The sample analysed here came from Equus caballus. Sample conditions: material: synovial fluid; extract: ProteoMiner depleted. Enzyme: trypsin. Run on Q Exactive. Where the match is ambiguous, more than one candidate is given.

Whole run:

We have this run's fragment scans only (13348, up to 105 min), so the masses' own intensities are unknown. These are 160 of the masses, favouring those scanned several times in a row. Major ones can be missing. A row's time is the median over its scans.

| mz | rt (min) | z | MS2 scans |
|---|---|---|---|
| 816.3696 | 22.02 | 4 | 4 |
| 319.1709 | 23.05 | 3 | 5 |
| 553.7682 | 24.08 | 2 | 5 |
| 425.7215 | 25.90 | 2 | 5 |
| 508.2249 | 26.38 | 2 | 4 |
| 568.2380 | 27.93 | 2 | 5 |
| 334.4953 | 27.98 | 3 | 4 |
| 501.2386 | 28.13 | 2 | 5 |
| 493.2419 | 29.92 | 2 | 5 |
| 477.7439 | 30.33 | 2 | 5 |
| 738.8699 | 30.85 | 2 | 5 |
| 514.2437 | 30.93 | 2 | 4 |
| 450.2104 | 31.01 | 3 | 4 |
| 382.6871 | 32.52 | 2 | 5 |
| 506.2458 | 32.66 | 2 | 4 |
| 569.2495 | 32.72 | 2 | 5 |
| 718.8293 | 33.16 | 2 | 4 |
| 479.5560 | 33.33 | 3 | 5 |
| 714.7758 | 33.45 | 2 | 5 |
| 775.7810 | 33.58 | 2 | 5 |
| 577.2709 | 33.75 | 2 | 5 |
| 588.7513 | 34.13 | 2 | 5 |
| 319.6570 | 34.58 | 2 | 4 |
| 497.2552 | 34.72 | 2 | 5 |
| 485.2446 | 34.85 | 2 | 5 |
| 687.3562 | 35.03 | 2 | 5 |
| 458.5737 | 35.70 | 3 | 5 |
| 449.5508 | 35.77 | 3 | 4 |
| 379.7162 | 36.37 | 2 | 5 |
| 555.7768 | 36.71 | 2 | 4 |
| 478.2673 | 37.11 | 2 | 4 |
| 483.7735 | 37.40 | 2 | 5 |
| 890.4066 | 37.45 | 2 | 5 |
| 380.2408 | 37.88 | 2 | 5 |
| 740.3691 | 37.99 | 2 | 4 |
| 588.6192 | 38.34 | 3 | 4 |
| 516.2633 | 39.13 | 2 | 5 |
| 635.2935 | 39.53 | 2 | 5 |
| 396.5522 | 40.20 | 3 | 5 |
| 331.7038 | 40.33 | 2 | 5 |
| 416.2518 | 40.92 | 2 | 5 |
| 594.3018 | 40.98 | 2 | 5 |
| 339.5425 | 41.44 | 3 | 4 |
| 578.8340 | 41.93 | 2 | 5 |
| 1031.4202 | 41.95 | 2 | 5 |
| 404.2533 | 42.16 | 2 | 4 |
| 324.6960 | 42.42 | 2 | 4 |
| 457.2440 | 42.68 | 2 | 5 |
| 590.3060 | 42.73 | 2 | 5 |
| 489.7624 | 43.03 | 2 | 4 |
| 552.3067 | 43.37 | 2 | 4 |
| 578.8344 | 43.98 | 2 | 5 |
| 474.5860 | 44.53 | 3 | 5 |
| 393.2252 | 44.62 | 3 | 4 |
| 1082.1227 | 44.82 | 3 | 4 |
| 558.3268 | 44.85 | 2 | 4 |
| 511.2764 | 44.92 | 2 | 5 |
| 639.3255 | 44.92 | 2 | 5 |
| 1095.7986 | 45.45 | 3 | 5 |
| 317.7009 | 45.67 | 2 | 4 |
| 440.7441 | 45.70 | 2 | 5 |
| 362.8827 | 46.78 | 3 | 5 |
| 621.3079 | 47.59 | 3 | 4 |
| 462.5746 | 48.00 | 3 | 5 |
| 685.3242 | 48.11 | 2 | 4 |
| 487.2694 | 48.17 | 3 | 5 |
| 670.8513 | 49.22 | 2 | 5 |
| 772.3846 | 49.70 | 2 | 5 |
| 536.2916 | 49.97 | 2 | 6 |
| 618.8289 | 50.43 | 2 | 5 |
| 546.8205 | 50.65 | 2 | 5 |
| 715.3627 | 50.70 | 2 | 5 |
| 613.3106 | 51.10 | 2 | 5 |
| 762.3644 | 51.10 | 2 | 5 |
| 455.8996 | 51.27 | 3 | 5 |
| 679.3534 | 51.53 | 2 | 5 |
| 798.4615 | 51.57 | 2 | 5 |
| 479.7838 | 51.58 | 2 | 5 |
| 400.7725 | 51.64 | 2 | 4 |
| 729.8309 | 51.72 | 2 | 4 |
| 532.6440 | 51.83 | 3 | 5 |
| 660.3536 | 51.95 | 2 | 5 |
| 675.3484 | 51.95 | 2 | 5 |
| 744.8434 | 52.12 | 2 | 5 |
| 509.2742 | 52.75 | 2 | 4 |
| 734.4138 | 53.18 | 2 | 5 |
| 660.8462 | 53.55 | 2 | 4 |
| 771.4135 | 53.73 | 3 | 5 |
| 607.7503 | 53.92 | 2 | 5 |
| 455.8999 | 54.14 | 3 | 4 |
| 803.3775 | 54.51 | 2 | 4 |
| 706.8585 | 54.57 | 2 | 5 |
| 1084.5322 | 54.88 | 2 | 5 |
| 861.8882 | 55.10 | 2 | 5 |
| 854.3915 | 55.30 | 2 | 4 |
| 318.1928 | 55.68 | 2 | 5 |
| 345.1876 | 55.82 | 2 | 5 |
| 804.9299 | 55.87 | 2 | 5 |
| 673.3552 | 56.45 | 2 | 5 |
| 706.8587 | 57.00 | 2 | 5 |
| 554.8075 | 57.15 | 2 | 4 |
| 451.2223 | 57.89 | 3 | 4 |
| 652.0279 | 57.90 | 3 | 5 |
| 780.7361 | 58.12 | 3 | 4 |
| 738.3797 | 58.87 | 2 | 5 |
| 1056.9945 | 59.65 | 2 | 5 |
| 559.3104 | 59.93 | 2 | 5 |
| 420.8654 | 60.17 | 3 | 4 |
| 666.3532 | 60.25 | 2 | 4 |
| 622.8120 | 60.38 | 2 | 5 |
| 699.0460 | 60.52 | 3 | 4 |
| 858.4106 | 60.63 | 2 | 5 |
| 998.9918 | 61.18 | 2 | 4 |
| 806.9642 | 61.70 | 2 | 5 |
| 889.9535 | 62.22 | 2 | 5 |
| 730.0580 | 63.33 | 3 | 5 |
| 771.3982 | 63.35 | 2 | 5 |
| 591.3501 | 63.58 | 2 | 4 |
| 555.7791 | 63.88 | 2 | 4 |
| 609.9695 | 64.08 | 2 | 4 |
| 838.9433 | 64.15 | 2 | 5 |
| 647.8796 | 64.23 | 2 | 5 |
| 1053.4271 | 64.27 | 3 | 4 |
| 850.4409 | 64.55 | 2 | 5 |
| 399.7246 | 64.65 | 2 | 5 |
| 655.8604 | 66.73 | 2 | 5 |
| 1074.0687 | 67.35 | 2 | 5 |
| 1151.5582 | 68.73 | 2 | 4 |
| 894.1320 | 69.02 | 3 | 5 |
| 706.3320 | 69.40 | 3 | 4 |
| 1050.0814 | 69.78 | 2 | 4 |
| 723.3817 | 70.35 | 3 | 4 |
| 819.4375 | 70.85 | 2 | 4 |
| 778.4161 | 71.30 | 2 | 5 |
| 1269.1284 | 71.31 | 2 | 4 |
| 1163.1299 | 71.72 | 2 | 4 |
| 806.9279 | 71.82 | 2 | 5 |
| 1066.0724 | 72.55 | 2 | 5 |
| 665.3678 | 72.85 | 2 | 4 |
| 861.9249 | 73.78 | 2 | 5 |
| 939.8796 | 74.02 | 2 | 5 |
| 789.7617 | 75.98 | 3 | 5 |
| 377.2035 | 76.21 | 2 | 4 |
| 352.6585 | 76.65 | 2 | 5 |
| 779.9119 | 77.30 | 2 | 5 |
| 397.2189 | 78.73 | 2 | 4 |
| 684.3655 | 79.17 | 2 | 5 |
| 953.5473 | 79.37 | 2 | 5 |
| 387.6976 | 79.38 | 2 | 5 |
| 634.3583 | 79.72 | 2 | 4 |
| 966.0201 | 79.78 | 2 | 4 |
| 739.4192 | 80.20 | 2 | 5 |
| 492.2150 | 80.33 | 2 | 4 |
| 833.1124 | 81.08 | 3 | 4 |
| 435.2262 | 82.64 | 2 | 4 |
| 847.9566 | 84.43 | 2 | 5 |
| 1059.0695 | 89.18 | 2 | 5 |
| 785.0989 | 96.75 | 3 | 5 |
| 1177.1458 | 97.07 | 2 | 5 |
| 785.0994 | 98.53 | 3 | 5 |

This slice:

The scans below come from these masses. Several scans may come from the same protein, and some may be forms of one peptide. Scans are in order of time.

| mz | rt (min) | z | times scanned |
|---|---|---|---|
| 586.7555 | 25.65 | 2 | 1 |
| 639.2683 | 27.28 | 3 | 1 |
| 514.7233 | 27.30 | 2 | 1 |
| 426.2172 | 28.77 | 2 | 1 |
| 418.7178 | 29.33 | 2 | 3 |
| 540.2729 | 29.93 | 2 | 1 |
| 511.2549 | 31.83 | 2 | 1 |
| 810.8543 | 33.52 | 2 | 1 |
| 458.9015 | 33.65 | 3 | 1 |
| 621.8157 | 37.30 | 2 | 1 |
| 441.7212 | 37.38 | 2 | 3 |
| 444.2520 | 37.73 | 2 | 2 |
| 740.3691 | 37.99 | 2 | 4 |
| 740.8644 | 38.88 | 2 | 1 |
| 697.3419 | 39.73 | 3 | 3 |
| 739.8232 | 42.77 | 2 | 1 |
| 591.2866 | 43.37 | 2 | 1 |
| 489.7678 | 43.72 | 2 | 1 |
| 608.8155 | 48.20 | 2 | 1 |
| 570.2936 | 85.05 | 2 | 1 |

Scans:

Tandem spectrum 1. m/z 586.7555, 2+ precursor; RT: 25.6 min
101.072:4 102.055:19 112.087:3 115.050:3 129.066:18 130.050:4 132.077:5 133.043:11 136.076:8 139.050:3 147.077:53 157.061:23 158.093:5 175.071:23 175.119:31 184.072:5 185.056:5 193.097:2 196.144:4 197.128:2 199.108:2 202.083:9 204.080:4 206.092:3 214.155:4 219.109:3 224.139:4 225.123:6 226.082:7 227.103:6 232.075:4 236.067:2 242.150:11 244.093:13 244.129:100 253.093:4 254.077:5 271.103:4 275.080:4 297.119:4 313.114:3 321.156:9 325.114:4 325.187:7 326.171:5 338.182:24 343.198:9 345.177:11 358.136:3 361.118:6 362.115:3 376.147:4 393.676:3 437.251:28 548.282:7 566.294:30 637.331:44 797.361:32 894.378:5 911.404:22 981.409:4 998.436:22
Peak assignments: 175.12 y1 | 338.18 y2 | 437.25 y3 | 566.29 y4 | 637.33 y5 | 797.36 y6 | 911.40 y7 | 998.44 y8 | 175.07 b2 | 376.15 b4 | 158.09 y1-NH3 | 321.16 y2-NH3 | 548.28 y4-H2O | 894.38 y7-NH3 | 981.41 y8-NH3 | 157.06 b2-H2O | 244.09 b3-H2O | 358.14 b4-H2O | 147.08 a2 | 184.07 SN-H2O internal | 202.08 SN internal | 204.08 C[Carbamidomethyl]A-CO internal | 232.08 C[Carbamidomethyl]A internal | 275.08 NC[Carbamidomethyl] internal | 361.12 C[Carbamidomethyl]AE internal | 362.12 SNC[Carbamidomethyl] internal | 102.06 E immonium | 112.09 R-NH3 immonium | 133.04 C(cam) immonium | 136.08 Y immonium
Proposed sequence: SSSNC[Carbamidomethyl]AEVYR [99%]
From: Fibrinogen C-terminal domain-containing protein (A0A3Q2GS38)

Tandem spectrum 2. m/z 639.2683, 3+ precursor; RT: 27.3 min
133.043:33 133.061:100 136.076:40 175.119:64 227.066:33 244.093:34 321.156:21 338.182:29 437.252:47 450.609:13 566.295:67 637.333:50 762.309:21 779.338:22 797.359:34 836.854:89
Against scan 1, this peptide measures about 743.29 Da heavier. The peaks in common include scan 1's y1, y2, y3, y4, y5 and y6.
Peak assignments: 175.12 y1 | 338.18 y2 | 437.25 y3 | 566.30 y4 | 637.33 y5 | 797.36 y6 | 779.34 y13 2+ | 836.85 y14 2+ | 244.09 b2 | 321.16 y2-NH3 | 227.07 b2-NH3 | 133.04 C(cam) immonium | 136.08 Y immonium
Proposed sequence: DQDNDRSSSNC[Carbamidomethyl]AEVYR [99%]
From: Fibrinogen C-terminal domain-containing protein (A0A3Q2GS38)

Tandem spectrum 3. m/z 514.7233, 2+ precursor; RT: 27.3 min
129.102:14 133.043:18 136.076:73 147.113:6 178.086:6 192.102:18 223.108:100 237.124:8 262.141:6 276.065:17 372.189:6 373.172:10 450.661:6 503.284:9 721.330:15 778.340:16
Peak assignments: 147.11 y1 | 262.14 y2 | 503.28 y4 | 778.34 y6 | 129.10 y1-H2O | 372.19 y3-H2O | 373.17 y3-NH3 | 223.11 a2 | 276.07 C[Carbamidomethyl]D internal | 133.04 C(cam) immonium | 136.08 Y immonium
Proposed sequence: SYC[Carbamidomethyl]DIQDK [99%]
From: Complement component 4 binding protein alpha (C4BPA, A0A3Q2HVB6)

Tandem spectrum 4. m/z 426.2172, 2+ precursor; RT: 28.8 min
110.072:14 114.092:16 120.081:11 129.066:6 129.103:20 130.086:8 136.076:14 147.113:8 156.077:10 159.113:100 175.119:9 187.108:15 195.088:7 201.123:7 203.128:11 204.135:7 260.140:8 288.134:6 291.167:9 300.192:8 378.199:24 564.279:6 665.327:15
Peak assignments: 147.11 y1 | 204.14 y2 | 291.17 y3 | 378.20 y4 | 564.28 y5 | 665.33 y6 | 187.11 b2 | 129.10 y1-H2O | 130.09 y1-NH3 | 159.11 a2 | 201.12 VT internal | 260.14 TW-CO internal | 288.13 TW internal
Proposed sequence: SVTWSSGK [99%]
From: Fibrinogen C-terminal domain-containing protein (A0A3Q2GS38)

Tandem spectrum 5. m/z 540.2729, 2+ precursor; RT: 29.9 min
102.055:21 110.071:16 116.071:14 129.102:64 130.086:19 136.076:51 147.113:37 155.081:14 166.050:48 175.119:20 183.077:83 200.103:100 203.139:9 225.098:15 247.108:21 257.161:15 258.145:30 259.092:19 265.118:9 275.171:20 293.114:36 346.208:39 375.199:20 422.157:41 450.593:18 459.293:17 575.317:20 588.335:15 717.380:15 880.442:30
Peak assignments: 147.11 y1 | 275.17 y2 | 346.21 y3 | 459.29 y4 | 588.34 y5 | 717.38 y6 | 880.44 y7 | 200.10 b2 | 129.10 y1-H2O | 130.09 y1-NH3 | 257.16 y2-H2O | 258.15 y2-NH3 | 183.08 b2-NH3 | 259.09 EE internal | 265.12 YE-CO internal | 293.11 YE internal | 422.16 YEE internal | 102.06 E immonium | 136.08 Y immonium
Proposed sequence: AQYEEIAQK [99%]
From: Keratin, type II cytoskeletal 1 (KRT2C, A0A5F5PRV9) (or a close relative)

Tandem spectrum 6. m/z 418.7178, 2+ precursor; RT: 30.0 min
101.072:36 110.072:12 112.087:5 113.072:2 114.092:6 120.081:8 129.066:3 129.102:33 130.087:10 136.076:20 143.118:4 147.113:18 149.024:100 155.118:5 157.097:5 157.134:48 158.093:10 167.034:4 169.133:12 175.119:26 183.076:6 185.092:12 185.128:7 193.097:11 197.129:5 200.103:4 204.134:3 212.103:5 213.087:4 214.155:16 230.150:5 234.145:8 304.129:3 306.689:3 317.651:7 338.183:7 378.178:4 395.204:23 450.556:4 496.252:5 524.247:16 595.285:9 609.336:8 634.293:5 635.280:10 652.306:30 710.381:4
Peak assignments: 175.12 y1 | 338.18 y2 | 395.20 y3 | 652.31 y5 | 185.13 b2 | 158.09 y1-NH3 | 378.18 y3-NH3 | 634.29 y5-H2O | 635.28 y5-NH3 | 317.65 y5-H2O 2+ | 157.13 a2 | 101.07 Q immonium | 112.09 R-NH3 immonium | 136.08 Y immonium
Proposed sequence: LAEQGYR [85%] / LAQEGYR [10%]
The peaks leave doubt about the order of one residue pair.
From: Reverse transcriptase domain-containing protein (A0A9L0SHE0)

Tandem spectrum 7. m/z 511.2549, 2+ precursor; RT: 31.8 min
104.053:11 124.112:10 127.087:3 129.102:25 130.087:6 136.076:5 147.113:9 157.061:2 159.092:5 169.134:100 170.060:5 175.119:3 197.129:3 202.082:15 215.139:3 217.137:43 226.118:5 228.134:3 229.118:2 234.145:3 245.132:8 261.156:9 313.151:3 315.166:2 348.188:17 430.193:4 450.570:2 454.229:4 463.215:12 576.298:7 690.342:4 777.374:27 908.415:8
Peak assignments: 147.11 y1 | 261.16 y2 | 348.19 y3 | 463.22 y4 | 576.30 y5 | 690.34 y6 | 777.37 y7 | 908.42 y8 | 245.13 b2 | 129.10 y1-H2O | 130.09 y1-NH3 | 217.14 a2 | 202.08 SN internal | 228.13 NL internal | 229.12 LD internal | 315.17 SNL internal | 430.19 SNLD internal | 104.05 M immonium
Proposed sequence: LMSNLDSNK [99%]
From: Protein S100 (S100A4, F6UF75)

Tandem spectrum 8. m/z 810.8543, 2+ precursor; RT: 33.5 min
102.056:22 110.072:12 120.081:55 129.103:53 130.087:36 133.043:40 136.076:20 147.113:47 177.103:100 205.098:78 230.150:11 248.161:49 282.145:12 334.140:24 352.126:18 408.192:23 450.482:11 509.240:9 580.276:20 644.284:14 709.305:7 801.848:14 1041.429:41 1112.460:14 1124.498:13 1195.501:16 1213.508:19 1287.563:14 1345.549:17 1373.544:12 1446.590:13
Peak assignments: 147.11 y1 | 248.16 y2 | 408.19 y3 | 509.24 y4 | 580.28 y5 | 1124.50 y10 | 1287.56 y11 | 644.28 y11 2+ | 205.10 b2 | 334.14 b3 | 1041.43 b9 | 1112.46 b10 | 1213.51 b11 | 1373.54 b12 | 129.10 y1-H2O | 130.09 y1-NH3 | 230.15 y2-H2O | 1195.50 b11-H2O | 177.10 a2 | 1345.55 a12 | 801.85 parent-H2O 2+ | 102.06 E immonium | 120.08 F immonium | 133.04 C(cam) immonium | 136.08 Y immonium
Proposed sequence: GFEYSERGDATC[Carbamidomethyl]TK [99%]
From: Complement factor H (CFH, F7E3H8)

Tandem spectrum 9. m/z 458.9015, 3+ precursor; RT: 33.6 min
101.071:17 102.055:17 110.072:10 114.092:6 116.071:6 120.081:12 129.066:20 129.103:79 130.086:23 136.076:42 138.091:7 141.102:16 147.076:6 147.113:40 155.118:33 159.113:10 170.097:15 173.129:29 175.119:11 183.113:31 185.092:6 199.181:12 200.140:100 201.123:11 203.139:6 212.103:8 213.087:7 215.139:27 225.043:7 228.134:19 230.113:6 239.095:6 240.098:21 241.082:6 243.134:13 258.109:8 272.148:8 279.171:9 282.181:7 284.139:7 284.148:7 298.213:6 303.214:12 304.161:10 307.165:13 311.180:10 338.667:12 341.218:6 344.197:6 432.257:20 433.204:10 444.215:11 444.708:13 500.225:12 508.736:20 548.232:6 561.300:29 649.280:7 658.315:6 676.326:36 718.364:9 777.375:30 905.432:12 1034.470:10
Peak assignments: 147.11 y1 | 303.21 y2 | 432.26 y3 | 561.30 y4 | 676.33 y5 | 338.67 y5 2+ | 777.38 y6 | 905.43 y7 | 1034.47 y8 | 228.13 b2 | 341.22 b3 | 129.10 y1-H2O | 130.09 y1-NH3 | 272.15 y4-H2O 2+ | 658.32 y5-H2O | 444.22 y7-H2O 2+ | 444.71 y7-NH3 2+ | 508.74 y8-H2O 2+ | 200.14 a2 | 101.07 Q immonium | 102.06 E immonium
Proposed sequence: NLIEQTN[Deamidated]EERK [99%]
From: Clusterin (CLU, Q29482)

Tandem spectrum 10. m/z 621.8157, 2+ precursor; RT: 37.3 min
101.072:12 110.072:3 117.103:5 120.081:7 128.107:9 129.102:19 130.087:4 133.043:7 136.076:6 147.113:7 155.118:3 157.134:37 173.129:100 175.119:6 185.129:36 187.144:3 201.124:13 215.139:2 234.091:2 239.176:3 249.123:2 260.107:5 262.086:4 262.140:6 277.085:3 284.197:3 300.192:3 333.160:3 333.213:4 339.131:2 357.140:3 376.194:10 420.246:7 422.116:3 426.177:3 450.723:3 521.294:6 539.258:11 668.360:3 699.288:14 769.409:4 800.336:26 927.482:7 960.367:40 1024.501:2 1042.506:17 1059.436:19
Peak assignments: 147.11 y1 | 333.21 y3 | 420.25 y4 | 521.29 y5 | 668.36 y6 | 769.41 y7 | 927.48 y9 | 1042.51 y10 | 201.12 b2 | 129.10 y1-H2O | 130.09 y1-NH3 | 1024.50 y10-H2O | 173.13 a2 | 120.08 F immonium
Proposed sequence: TVDGTTFTSSVK [99%]
From: Inter-alpha-trypsin inhibitor heavy chain 2 (ITIH2, F7DAF6)

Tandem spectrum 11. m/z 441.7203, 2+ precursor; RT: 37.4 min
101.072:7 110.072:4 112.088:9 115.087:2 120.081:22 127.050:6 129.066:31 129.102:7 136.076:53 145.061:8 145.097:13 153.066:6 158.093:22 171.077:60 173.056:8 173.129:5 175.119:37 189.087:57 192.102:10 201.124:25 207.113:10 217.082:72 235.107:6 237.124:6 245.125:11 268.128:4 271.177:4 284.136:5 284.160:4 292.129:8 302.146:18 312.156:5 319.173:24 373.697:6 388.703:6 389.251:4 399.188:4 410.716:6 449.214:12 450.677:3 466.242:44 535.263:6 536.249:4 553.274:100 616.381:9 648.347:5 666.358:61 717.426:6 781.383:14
Peak assignments: 175.12 y1 | 319.17 y3 | 466.24 y4 | 553.27 y5 | 666.36 y6 | 781.38 y7 | 217.08 b2 | 158.09 y1-NH3 | 245.13 y2-NH3 | 302.15 y3-NH3 | 449.21 y4-NH3 | 535.26 y5-H2O | 536.25 y5-NH3 | 648.35 y6-H2O | 312.16 b3-H2O | 399.19 b4-H2O | 189.09 a2 | 127.05 GS-H2O internal | 145.06 GS internal | 173.13 LS-CO internal | 201.12 LS internal | 207.11 SF-CO internal | 235.11 SF internal | 292.13 SFG internal | 112.09 R-NH3 immonium | 120.08 F immonium
Proposed sequence: TDLSFGSR [99%]
From: Complement component 4 binding protein alpha (C4BPA, A0A3Q2HVB6)

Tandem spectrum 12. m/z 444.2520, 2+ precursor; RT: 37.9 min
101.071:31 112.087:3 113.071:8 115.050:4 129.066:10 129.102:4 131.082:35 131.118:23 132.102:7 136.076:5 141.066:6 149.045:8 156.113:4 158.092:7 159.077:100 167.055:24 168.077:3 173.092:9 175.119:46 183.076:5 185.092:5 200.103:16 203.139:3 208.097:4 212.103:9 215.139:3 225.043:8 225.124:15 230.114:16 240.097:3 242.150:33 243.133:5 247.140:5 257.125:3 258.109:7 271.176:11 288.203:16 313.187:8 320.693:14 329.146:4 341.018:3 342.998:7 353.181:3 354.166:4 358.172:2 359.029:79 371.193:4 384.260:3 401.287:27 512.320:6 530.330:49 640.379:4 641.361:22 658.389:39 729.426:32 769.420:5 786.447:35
Peak assignments: 175.12 y1 | 288.20 y2 | 401.29 y3 | 530.33 y4 | 658.39 y5 | 729.43 y6 | 786.45 y7 | 159.08 b2 | 230.11 b3 | 358.17 b4 | 158.09 y1-NH3 | 271.18 y2-NH3 | 384.26 y3-NH3 | 512.32 y4-H2O | 640.38 y5-H2O | 641.36 y5-NH3 | 320.69 y5-H2O 2+ | 769.42 y7-NH3 | 141.07 b2-H2O | 212.10 b3-H2O | 131.08 a2 | 129.07 GA internal | 200.10 AQ internal | 215.14 EL-CO internal | 225.12 EL-H2O internal | 240.10 QE-H2O internal | 243.13 EL internal | 257.13 GAQ internal | 258.11 QE internal | 329.15 AQE internal | 353.18 QEL-H2O internal | 371.19 QEL internal | 101.07 Q immonium | 112.09 R-NH3 immonium
Proposed sequence: TGAQELLR [99%]
From: Gelsolin (GSN, Q28372)

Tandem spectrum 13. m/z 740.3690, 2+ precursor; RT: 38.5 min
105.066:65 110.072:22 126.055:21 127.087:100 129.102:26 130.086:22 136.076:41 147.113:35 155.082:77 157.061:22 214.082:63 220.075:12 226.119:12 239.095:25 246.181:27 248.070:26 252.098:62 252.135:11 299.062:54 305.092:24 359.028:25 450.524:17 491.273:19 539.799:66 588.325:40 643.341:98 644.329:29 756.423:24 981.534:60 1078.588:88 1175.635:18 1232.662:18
Peak assignments: 147.11 y1 | 246.18 y2 | 643.34 y6 | 756.42 y7 | 981.53 y9 | 491.27 y9 2+ | 1078.59 y10 | 539.80 y10 2+ | 1175.64 y11 | 588.33 y11 2+ | 1232.66 y12 | 248.07 b2 | 305.09 b3 | 129.10 y1-H2O | 130.09 y1-NH3 | 220.08 a2 | 127.09 GP-CO internal | 155.08 GP internal | 226.12 PQ internal | 252.14 GPP internal
Proposed sequence: SC[Carbamidomethyl]GPPPQLPNGEVK [99%]
From: Complement factor H (CFH, F7E3H8)

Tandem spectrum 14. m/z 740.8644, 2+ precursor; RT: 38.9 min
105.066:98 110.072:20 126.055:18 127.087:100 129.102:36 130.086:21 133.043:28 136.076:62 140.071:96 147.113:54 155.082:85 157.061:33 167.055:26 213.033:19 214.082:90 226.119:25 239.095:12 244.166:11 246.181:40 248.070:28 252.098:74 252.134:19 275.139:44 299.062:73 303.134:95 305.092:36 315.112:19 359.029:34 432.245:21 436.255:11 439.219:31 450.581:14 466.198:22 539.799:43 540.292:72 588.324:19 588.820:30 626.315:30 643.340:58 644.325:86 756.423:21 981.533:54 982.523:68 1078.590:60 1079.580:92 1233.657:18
Relative to scan 13, the neutral mass is about 0.99 Da heavier. Recurring here: scan 13's b2, b3, y1, y2, y6 and y7. Shifted by that mass, divided by the ion's charge: scan 13's y9 to 982.52, y10 to 1079.58, y10 2+ to 540.29, y11 2+ to 588.82, y12 to 1233.66.
Peak assignments: 147.11 y1 | 246.18 y2 | 432.25 y4 | 643.34 y6 | 756.42 y7 | 982.52 y9 | 1079.58 y10 | 540.29 y10 2+ | 588.82 y11 2+ | 1233.66 y12 | 248.07 b2 | 305.09 b3 | 129.10 y1-H2O | 130.09 y1-NH3 | 626.32 y6-NH3 | 252.13 GPP internal | 315.11 C[Carbamidomethyl]GP internal | 133.04 C(cam) immonium
Proposed sequence: SC[Carbamidomethyl]GPPPQ[Deamidated]LPNGEVK [55%] / SC[Carbamidomethyl]GPPPQLPNGEVK as its M+1 isotope [25%] / SC[Carbamidomethyl]GPPPQLPN[Deamidated]GEVK [10%]
From: Complement factor H (CFH, F7E3H8)

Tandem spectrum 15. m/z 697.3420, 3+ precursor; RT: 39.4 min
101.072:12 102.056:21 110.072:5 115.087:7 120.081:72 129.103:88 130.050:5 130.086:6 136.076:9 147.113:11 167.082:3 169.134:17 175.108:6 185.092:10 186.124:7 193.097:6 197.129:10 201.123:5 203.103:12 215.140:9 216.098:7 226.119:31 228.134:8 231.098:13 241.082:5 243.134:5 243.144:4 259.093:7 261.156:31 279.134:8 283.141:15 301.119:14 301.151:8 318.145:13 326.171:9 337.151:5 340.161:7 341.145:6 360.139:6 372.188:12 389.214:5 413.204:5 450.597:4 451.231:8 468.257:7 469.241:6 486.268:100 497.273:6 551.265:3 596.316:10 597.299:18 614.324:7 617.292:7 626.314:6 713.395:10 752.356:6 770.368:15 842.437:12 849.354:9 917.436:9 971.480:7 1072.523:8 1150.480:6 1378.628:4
Peak assignments: 147.11 y1 | 261.16 y2 | 389.21 y3 | 486.27 y4 | 614.32 y5 | 713.40 y6 | 842.44 y7 | 971.48 y8 | 1072.52 y9 | 301.15 b3 | 497.27 b5 | 626.31 b6 | 770.37 b8 | 917.44 b9 | 129.10 y1-H2O | 130.09 y1-NH3 | 243.14 y2-H2O | 372.19 y3-NH3 | 468.26 y4-H2O | 469.24 y4-NH3 | 597.30 y5-NH3 | 283.14 b3-H2O | 752.36 b8-H2O | 551.27 b11-H2O 2+ | 169.13 PV-CO internal | 175.11 TT-CO internal | 185.09 TT-H2O internal | 186.12 GK internal | 197.13 PV internal | 203.10 TT internal | 226.12 QP internal | 228.13 VQ internal | 231.10 TE internal | 241.08 EE-H2O internal | 259.09 EE internal | 326.17 PVE internal | 340.16 PQN internal | 360.14 TEE internal | 413.20 PVES internal | 617.29 PVESGF internal | 101.07 Q immonium | 102.06 E immonium | 120.08 F immonium
Proposed sequence: DGKPVESGFTTEEVQPQNK [99%]
From: Ig mu chain C region (IGHM, A0A3Q2H908)

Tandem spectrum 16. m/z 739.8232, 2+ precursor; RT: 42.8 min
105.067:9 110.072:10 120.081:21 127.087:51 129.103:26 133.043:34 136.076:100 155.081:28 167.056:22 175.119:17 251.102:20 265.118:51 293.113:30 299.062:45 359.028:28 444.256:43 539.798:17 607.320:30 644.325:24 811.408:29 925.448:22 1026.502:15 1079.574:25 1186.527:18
Peak assignments: 175.12 y1 | 444.26 y4 | 607.32 y5 | 811.41 y7 | 925.45 y8 | 1026.50 y9 | 1186.53 y10 | 293.11 b2 | 265.12 a2 | 120.08 F immonium | 133.04 C(cam) immonium | 136.08 Y immonium
Proposed sequence: YEC[Carbamidomethyl]TNGFYPATR [99%]
From: Complement factor H (CFH, F7E3H8)

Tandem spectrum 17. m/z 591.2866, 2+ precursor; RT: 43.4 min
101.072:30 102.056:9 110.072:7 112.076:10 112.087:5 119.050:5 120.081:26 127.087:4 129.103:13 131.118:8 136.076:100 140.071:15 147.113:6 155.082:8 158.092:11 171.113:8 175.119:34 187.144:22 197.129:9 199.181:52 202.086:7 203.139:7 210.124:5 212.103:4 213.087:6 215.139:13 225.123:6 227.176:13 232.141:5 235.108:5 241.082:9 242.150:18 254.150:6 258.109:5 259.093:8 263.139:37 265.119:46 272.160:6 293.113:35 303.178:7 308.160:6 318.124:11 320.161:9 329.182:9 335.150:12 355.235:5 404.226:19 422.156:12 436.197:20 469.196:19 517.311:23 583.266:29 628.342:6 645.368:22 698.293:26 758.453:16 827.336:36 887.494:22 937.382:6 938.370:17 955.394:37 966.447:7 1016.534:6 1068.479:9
Peak assignments: 175.12 y1 | 335.15 y2 | 436.20 y3 | 583.27 y4 | 698.29 y5 | 827.34 y6 | 955.39 y7 | 1068.48 y8 | 227.18 b2 | 355.24 b3 | 158.09 y1-NH3 | 318.12 y2-NH3 | 937.38 y7-H2O | 938.37 y7-NH3 | 469.20 y7-H2O 2+ | 199.18 a2 | 101.07 Q immonium | 102.06 E immonium | 112.09 R-NH3 immonium | 120.08 F immonium
Proposed sequence: ILQEDFTC[Carbamidomethyl]R [99%]
From: Prolow-density lipoprotein receptor-related protein 1 (LRP1, F6PMY4)
Likely also present: YEELQITAGR/2 at m/z 590.31, with 232.14 y2 | 293.11 b2 | 303.18 y3 | 404.23 y4 | 422.16 b3 | 517.31 y5 | 645.37 y6 | 758.45 y7 | 887.49 y8 | 1016.53 y9

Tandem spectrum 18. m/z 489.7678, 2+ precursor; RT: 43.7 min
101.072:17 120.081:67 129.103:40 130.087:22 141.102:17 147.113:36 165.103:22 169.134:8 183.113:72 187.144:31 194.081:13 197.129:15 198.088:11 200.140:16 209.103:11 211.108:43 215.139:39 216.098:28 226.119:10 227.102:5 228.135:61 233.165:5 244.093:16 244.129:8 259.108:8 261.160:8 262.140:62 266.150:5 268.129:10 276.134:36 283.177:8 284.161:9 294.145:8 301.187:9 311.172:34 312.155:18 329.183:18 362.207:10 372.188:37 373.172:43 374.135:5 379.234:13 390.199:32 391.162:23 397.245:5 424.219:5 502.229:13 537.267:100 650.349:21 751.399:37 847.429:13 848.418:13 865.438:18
Peak assignments: 147.11 y1 | 262.14 y2 | 390.20 y3 | 537.27 y4 | 650.35 y5 | 751.40 y6 | 865.44 y7 | 228.14 b2 | 329.18 b3 | 129.10 y1-H2O | 130.09 y1-NH3 | 244.13 y2-H2O | 372.19 y3-H2O | 373.17 y3-NH3 | 847.43 y7-H2O | 848.42 y7-NH3 | 424.22 y7-H2O 2+ | 211.11 b2-NH3 | 311.17 b3-H2O | 312.16 b3-NH3 | 200.14 a2 | 301.19 a3 | 187.14 TL-CO internal | 197.13 TL-H2O internal | 198.09 NT-H2O internal | 215.14 TL internal | 216.10 NT internal | 233.17 LF-CO internal | 244.09 QD internal | 261.16 LF internal | 276.13 FQ internal | 362.21 TLF internal | 391.16 FQD internal | 101.07 Q immonium | 120.08 F immonium
Proposed sequence: LNTLFQDK [99%]
From: Apolipoprotein A-IV (APOA4, A0A5F5PEE6)

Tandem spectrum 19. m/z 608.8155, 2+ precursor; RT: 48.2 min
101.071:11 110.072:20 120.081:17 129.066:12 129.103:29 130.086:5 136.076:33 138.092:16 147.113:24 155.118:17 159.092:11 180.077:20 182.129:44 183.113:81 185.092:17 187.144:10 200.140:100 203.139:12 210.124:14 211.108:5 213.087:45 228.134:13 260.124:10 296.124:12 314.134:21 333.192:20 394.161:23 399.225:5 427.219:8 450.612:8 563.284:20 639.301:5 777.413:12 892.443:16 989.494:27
Peak assignments: 147.11 y1 | 333.19 y2 | 563.28 y4 | 777.41 y6 | 892.44 y7 | 989.49 y8 | 228.13 b2 | 129.10 y1-H2O | 130.09 y1-NH3 | 210.12 b2-H2O | 211.11 b2-NH3 | 101.07 a1 | 200.14 a2 | 296.12 PDT-H2O internal | 314.13 PDT internal | 427.22 PDTI internal | 159.09 W immonium
Proposed sequence: QVPDTITEWK [99%]
From: Pregnancy zone protein (LOC100061763, F6REX3)

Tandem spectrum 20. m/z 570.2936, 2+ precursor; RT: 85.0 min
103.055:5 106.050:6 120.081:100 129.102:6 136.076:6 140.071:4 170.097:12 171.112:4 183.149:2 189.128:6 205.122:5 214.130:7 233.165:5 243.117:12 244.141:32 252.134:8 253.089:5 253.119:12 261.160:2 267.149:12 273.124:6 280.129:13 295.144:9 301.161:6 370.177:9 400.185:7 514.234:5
Peak assignments: 106.05 y1 | 253.12 y2 | 514.23 y4 | 171.11 b2 | 400.19 b4 | 267.15 b3-H2O | 295.14 FF internal | 120.08 F immonium
Proposed sequence: IGNDLLNFFS [98%]
From: Apolipoprotein A-II (APOA2, P83704)

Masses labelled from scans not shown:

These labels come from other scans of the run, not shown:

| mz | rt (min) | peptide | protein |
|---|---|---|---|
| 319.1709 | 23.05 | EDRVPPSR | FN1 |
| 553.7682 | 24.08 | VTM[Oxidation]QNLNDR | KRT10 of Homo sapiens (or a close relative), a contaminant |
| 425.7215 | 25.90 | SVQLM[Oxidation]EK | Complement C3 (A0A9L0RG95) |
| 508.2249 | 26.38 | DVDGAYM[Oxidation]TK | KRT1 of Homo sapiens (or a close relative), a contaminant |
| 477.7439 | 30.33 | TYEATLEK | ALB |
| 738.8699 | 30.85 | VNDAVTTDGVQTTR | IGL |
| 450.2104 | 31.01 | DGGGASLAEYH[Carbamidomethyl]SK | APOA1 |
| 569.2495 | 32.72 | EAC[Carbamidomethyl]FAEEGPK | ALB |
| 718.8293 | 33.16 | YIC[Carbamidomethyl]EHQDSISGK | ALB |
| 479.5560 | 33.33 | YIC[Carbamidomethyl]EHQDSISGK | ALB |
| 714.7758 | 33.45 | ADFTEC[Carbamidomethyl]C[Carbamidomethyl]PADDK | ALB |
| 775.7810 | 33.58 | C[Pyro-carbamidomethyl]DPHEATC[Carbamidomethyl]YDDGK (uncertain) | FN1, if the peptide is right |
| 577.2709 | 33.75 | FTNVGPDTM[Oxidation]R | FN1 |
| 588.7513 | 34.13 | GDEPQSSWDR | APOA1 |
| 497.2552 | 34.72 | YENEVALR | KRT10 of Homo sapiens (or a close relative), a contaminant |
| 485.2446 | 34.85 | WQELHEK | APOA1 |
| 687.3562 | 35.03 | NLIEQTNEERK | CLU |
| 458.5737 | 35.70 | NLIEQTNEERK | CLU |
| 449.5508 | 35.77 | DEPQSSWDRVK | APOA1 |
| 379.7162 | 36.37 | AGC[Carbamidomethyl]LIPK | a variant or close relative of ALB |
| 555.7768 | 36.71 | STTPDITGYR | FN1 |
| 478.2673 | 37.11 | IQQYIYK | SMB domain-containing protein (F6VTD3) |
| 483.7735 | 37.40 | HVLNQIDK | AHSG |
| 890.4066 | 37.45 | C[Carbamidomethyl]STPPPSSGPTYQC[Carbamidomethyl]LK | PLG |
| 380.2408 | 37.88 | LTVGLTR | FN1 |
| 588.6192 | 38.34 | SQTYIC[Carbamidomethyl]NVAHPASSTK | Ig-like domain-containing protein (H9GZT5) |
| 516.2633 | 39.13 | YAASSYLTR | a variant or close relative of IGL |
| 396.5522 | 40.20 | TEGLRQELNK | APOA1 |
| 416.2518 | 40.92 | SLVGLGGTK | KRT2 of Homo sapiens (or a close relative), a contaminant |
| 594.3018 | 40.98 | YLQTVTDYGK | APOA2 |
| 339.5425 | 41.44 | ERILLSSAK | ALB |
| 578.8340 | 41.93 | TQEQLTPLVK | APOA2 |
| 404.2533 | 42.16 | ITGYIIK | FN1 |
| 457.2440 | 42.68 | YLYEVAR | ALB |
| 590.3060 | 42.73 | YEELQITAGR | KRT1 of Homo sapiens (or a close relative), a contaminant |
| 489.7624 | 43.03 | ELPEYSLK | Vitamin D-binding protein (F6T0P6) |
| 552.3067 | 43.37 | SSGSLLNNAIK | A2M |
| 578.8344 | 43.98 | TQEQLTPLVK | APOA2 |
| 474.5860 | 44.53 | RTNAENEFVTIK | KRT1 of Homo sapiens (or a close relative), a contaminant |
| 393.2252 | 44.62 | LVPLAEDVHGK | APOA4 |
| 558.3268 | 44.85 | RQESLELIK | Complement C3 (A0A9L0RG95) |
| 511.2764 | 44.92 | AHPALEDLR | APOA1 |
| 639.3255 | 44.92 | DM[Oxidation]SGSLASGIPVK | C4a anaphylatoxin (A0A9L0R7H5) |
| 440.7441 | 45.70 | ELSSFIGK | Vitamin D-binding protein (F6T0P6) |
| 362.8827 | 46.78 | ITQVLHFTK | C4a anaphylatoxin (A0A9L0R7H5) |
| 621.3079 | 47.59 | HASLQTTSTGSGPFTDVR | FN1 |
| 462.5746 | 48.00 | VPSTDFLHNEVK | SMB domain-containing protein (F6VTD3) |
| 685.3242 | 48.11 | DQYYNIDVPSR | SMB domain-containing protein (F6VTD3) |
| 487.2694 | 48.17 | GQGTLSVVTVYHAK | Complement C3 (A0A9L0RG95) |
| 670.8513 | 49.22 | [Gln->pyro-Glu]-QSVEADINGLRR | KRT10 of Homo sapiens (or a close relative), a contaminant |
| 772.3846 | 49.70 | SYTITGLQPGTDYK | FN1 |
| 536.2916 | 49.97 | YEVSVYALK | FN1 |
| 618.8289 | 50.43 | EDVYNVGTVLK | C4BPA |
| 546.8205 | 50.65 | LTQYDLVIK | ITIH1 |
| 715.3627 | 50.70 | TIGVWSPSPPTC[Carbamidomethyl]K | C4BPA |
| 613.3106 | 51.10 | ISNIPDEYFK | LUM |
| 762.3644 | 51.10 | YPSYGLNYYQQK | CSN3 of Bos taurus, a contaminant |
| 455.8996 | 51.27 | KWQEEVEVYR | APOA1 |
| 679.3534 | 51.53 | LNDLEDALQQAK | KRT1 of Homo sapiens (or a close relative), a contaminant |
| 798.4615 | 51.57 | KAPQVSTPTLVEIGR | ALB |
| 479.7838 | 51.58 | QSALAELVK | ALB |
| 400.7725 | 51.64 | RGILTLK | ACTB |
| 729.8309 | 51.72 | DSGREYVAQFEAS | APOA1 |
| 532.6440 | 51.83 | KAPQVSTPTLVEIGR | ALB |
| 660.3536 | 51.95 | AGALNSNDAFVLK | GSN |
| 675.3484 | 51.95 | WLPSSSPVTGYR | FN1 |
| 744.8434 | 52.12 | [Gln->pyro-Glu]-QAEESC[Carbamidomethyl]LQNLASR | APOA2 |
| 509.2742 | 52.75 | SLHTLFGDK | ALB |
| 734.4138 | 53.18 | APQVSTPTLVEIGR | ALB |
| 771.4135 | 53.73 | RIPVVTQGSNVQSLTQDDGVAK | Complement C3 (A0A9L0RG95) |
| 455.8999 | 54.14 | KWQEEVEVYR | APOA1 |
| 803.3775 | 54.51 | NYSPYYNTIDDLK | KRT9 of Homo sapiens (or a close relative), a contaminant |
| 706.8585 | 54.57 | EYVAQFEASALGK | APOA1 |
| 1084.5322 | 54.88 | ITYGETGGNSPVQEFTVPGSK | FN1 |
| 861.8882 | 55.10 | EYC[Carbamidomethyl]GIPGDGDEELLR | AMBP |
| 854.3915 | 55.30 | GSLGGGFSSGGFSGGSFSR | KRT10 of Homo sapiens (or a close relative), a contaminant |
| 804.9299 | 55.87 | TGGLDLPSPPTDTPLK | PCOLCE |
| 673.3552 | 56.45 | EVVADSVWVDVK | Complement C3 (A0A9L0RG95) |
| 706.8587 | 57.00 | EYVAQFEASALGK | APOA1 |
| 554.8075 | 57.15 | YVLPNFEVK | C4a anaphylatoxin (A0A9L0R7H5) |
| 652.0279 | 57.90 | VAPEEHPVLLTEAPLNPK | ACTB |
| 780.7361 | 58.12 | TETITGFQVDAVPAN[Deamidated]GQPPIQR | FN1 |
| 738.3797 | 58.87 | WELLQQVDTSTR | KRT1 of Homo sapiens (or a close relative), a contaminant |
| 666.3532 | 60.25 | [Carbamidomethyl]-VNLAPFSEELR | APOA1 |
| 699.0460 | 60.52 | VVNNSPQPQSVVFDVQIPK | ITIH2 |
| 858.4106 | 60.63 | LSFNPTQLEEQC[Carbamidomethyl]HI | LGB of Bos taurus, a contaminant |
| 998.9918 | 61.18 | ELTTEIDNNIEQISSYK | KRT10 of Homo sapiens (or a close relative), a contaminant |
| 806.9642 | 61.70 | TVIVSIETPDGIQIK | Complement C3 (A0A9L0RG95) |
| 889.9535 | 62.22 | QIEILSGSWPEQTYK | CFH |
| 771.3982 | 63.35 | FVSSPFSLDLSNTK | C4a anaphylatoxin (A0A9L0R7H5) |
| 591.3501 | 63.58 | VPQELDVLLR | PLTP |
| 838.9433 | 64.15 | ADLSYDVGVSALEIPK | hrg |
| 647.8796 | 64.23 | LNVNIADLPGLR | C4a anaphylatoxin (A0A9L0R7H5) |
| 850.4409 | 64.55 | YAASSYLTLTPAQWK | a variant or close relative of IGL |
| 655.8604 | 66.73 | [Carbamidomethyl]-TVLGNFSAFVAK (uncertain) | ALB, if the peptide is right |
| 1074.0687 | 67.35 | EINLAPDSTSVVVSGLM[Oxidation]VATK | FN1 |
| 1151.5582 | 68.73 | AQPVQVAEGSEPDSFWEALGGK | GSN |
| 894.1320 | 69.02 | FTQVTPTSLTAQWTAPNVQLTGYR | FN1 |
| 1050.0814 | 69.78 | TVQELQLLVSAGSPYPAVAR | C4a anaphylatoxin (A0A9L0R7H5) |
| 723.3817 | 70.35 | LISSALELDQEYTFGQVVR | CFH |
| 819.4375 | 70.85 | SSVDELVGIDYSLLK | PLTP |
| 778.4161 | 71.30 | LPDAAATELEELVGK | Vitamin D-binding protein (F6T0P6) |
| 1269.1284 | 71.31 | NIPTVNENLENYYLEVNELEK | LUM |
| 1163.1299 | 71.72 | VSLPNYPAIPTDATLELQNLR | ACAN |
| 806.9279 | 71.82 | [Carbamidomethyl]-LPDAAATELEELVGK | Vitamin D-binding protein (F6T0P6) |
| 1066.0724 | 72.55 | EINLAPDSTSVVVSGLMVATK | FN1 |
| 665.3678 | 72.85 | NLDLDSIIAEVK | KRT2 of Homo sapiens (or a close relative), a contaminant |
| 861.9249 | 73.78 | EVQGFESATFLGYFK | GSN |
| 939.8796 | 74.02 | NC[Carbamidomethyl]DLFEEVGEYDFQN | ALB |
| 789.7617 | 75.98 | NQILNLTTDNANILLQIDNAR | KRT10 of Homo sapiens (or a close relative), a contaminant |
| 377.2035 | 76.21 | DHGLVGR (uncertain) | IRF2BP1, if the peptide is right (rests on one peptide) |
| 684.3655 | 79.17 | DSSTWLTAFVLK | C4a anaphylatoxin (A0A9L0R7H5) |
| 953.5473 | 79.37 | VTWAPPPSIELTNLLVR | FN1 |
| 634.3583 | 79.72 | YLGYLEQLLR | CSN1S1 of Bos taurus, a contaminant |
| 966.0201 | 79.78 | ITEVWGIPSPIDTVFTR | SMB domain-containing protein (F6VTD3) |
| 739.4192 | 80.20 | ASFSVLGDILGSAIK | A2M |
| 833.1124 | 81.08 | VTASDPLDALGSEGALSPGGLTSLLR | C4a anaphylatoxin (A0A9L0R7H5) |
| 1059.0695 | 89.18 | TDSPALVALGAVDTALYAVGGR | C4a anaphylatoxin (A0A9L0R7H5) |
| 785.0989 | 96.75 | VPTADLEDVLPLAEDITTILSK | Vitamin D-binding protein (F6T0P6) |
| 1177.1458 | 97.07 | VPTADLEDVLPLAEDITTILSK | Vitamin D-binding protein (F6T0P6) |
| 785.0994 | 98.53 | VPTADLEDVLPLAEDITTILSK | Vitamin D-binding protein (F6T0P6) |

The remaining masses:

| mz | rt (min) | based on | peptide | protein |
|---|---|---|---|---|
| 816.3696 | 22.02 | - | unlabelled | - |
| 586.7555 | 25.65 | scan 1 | SSSNC[Carbamidomethyl]AEVYR | Fibrinogen C-terminal domain-containing protein (A0A3Q2GS38) |
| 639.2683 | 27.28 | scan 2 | DQDNDRSSSNC[Carbamidomethyl]AEVYR | Fibrinogen C-terminal domain-containing protein (A0A3Q2GS38) |
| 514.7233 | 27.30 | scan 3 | SYC[Carbamidomethyl]DIQDK | C4BPA |
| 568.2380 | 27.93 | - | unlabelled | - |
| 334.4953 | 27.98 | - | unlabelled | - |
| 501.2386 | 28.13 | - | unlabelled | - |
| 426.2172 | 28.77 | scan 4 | SVTWSSGK | Fibrinogen C-terminal domain-containing protein (A0A3Q2GS38) |
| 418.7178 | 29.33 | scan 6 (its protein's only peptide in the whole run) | LAEQGYR | Reverse transcriptase domain-containing protein (A0A9L0SHE0) (rests on one peptide) |
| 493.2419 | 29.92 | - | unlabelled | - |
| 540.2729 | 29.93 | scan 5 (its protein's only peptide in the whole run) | AQYEEIAQK | KRT2C (or a close relative) (rests on one peptide) |
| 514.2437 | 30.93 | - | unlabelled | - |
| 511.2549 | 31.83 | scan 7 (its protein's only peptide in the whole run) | LMSNLDSNK | S100A4 (rests on one peptide) |
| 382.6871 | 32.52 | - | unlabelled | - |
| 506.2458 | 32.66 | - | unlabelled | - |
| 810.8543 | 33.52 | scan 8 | GFEYSERGDATC[Carbamidomethyl]TK | CFH |
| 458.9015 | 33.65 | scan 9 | NLIEQTN[Deamidated]EERK | CLU |
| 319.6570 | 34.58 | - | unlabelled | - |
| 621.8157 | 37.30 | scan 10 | TVDGTTFTSSVK | ITIH2 |
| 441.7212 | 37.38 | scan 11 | TDLSFGSR | C4BPA |
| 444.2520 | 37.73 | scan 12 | TGAQELLR | GSN |
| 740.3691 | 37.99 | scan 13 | SC[Carbamidomethyl]GPPPQLPNGEVK | CFH |
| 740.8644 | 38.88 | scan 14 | SC[Carbamidomethyl]GPPPQ[Deamidated]LPNGEVK (modification uncertain) | CFH |
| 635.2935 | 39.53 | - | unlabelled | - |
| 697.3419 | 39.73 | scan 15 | DGKPVESGFTTEEVQPQNK | IGHM |
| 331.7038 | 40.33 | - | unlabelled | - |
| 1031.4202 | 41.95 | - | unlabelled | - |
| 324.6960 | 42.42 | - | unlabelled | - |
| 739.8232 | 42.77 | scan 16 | YEC[Carbamidomethyl]TNGFYPATR | CFH |
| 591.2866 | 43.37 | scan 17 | ILQEDFTC[Carbamidomethyl]R | LRP1 |
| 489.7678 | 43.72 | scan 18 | LNTLFQDK | APOA4 |
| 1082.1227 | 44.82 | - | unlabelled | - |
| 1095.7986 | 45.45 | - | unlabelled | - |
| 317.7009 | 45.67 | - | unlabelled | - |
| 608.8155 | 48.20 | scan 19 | QVPDTITEWK | Pregnancy zone protein (F6REX3) |
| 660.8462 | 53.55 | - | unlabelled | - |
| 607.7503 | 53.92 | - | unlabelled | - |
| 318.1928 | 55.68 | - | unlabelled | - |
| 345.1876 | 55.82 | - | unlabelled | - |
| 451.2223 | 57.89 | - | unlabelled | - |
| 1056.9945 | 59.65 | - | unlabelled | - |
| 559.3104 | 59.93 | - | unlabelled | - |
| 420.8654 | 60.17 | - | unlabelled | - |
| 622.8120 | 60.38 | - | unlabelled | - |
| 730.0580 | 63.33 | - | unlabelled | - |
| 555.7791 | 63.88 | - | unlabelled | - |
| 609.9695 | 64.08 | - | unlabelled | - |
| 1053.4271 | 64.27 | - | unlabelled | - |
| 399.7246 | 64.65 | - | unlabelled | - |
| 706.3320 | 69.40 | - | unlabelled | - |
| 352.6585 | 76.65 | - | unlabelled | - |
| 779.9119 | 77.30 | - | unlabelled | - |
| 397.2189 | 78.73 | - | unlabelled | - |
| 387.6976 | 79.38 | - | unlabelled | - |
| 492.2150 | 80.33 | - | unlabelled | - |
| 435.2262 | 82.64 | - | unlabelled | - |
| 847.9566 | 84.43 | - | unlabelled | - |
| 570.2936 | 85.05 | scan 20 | IGNDLLNFFS | APOA2 |

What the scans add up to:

- Scans 1, 2 and 4: 3 peptides of Fibrinogen C-terminal domain-containing protein (A0A3Q2GS38). These scans cover residues 153-168 and 194-201 of its 216 residues.
- Scans 3 and 11: 2 peptides of Complement component 4 binding protein alpha (C4BPA, A0A3Q2HVB6). These scans cover residues 245-252 and 269-276 of its 714 residues.
- Scans 8, 13, 14 and 16: 3 peptides of Complement factor H (CFH, F7E3H8). These scans cover residues 248-261, 300-311 and 637-650 of its 1192 residues.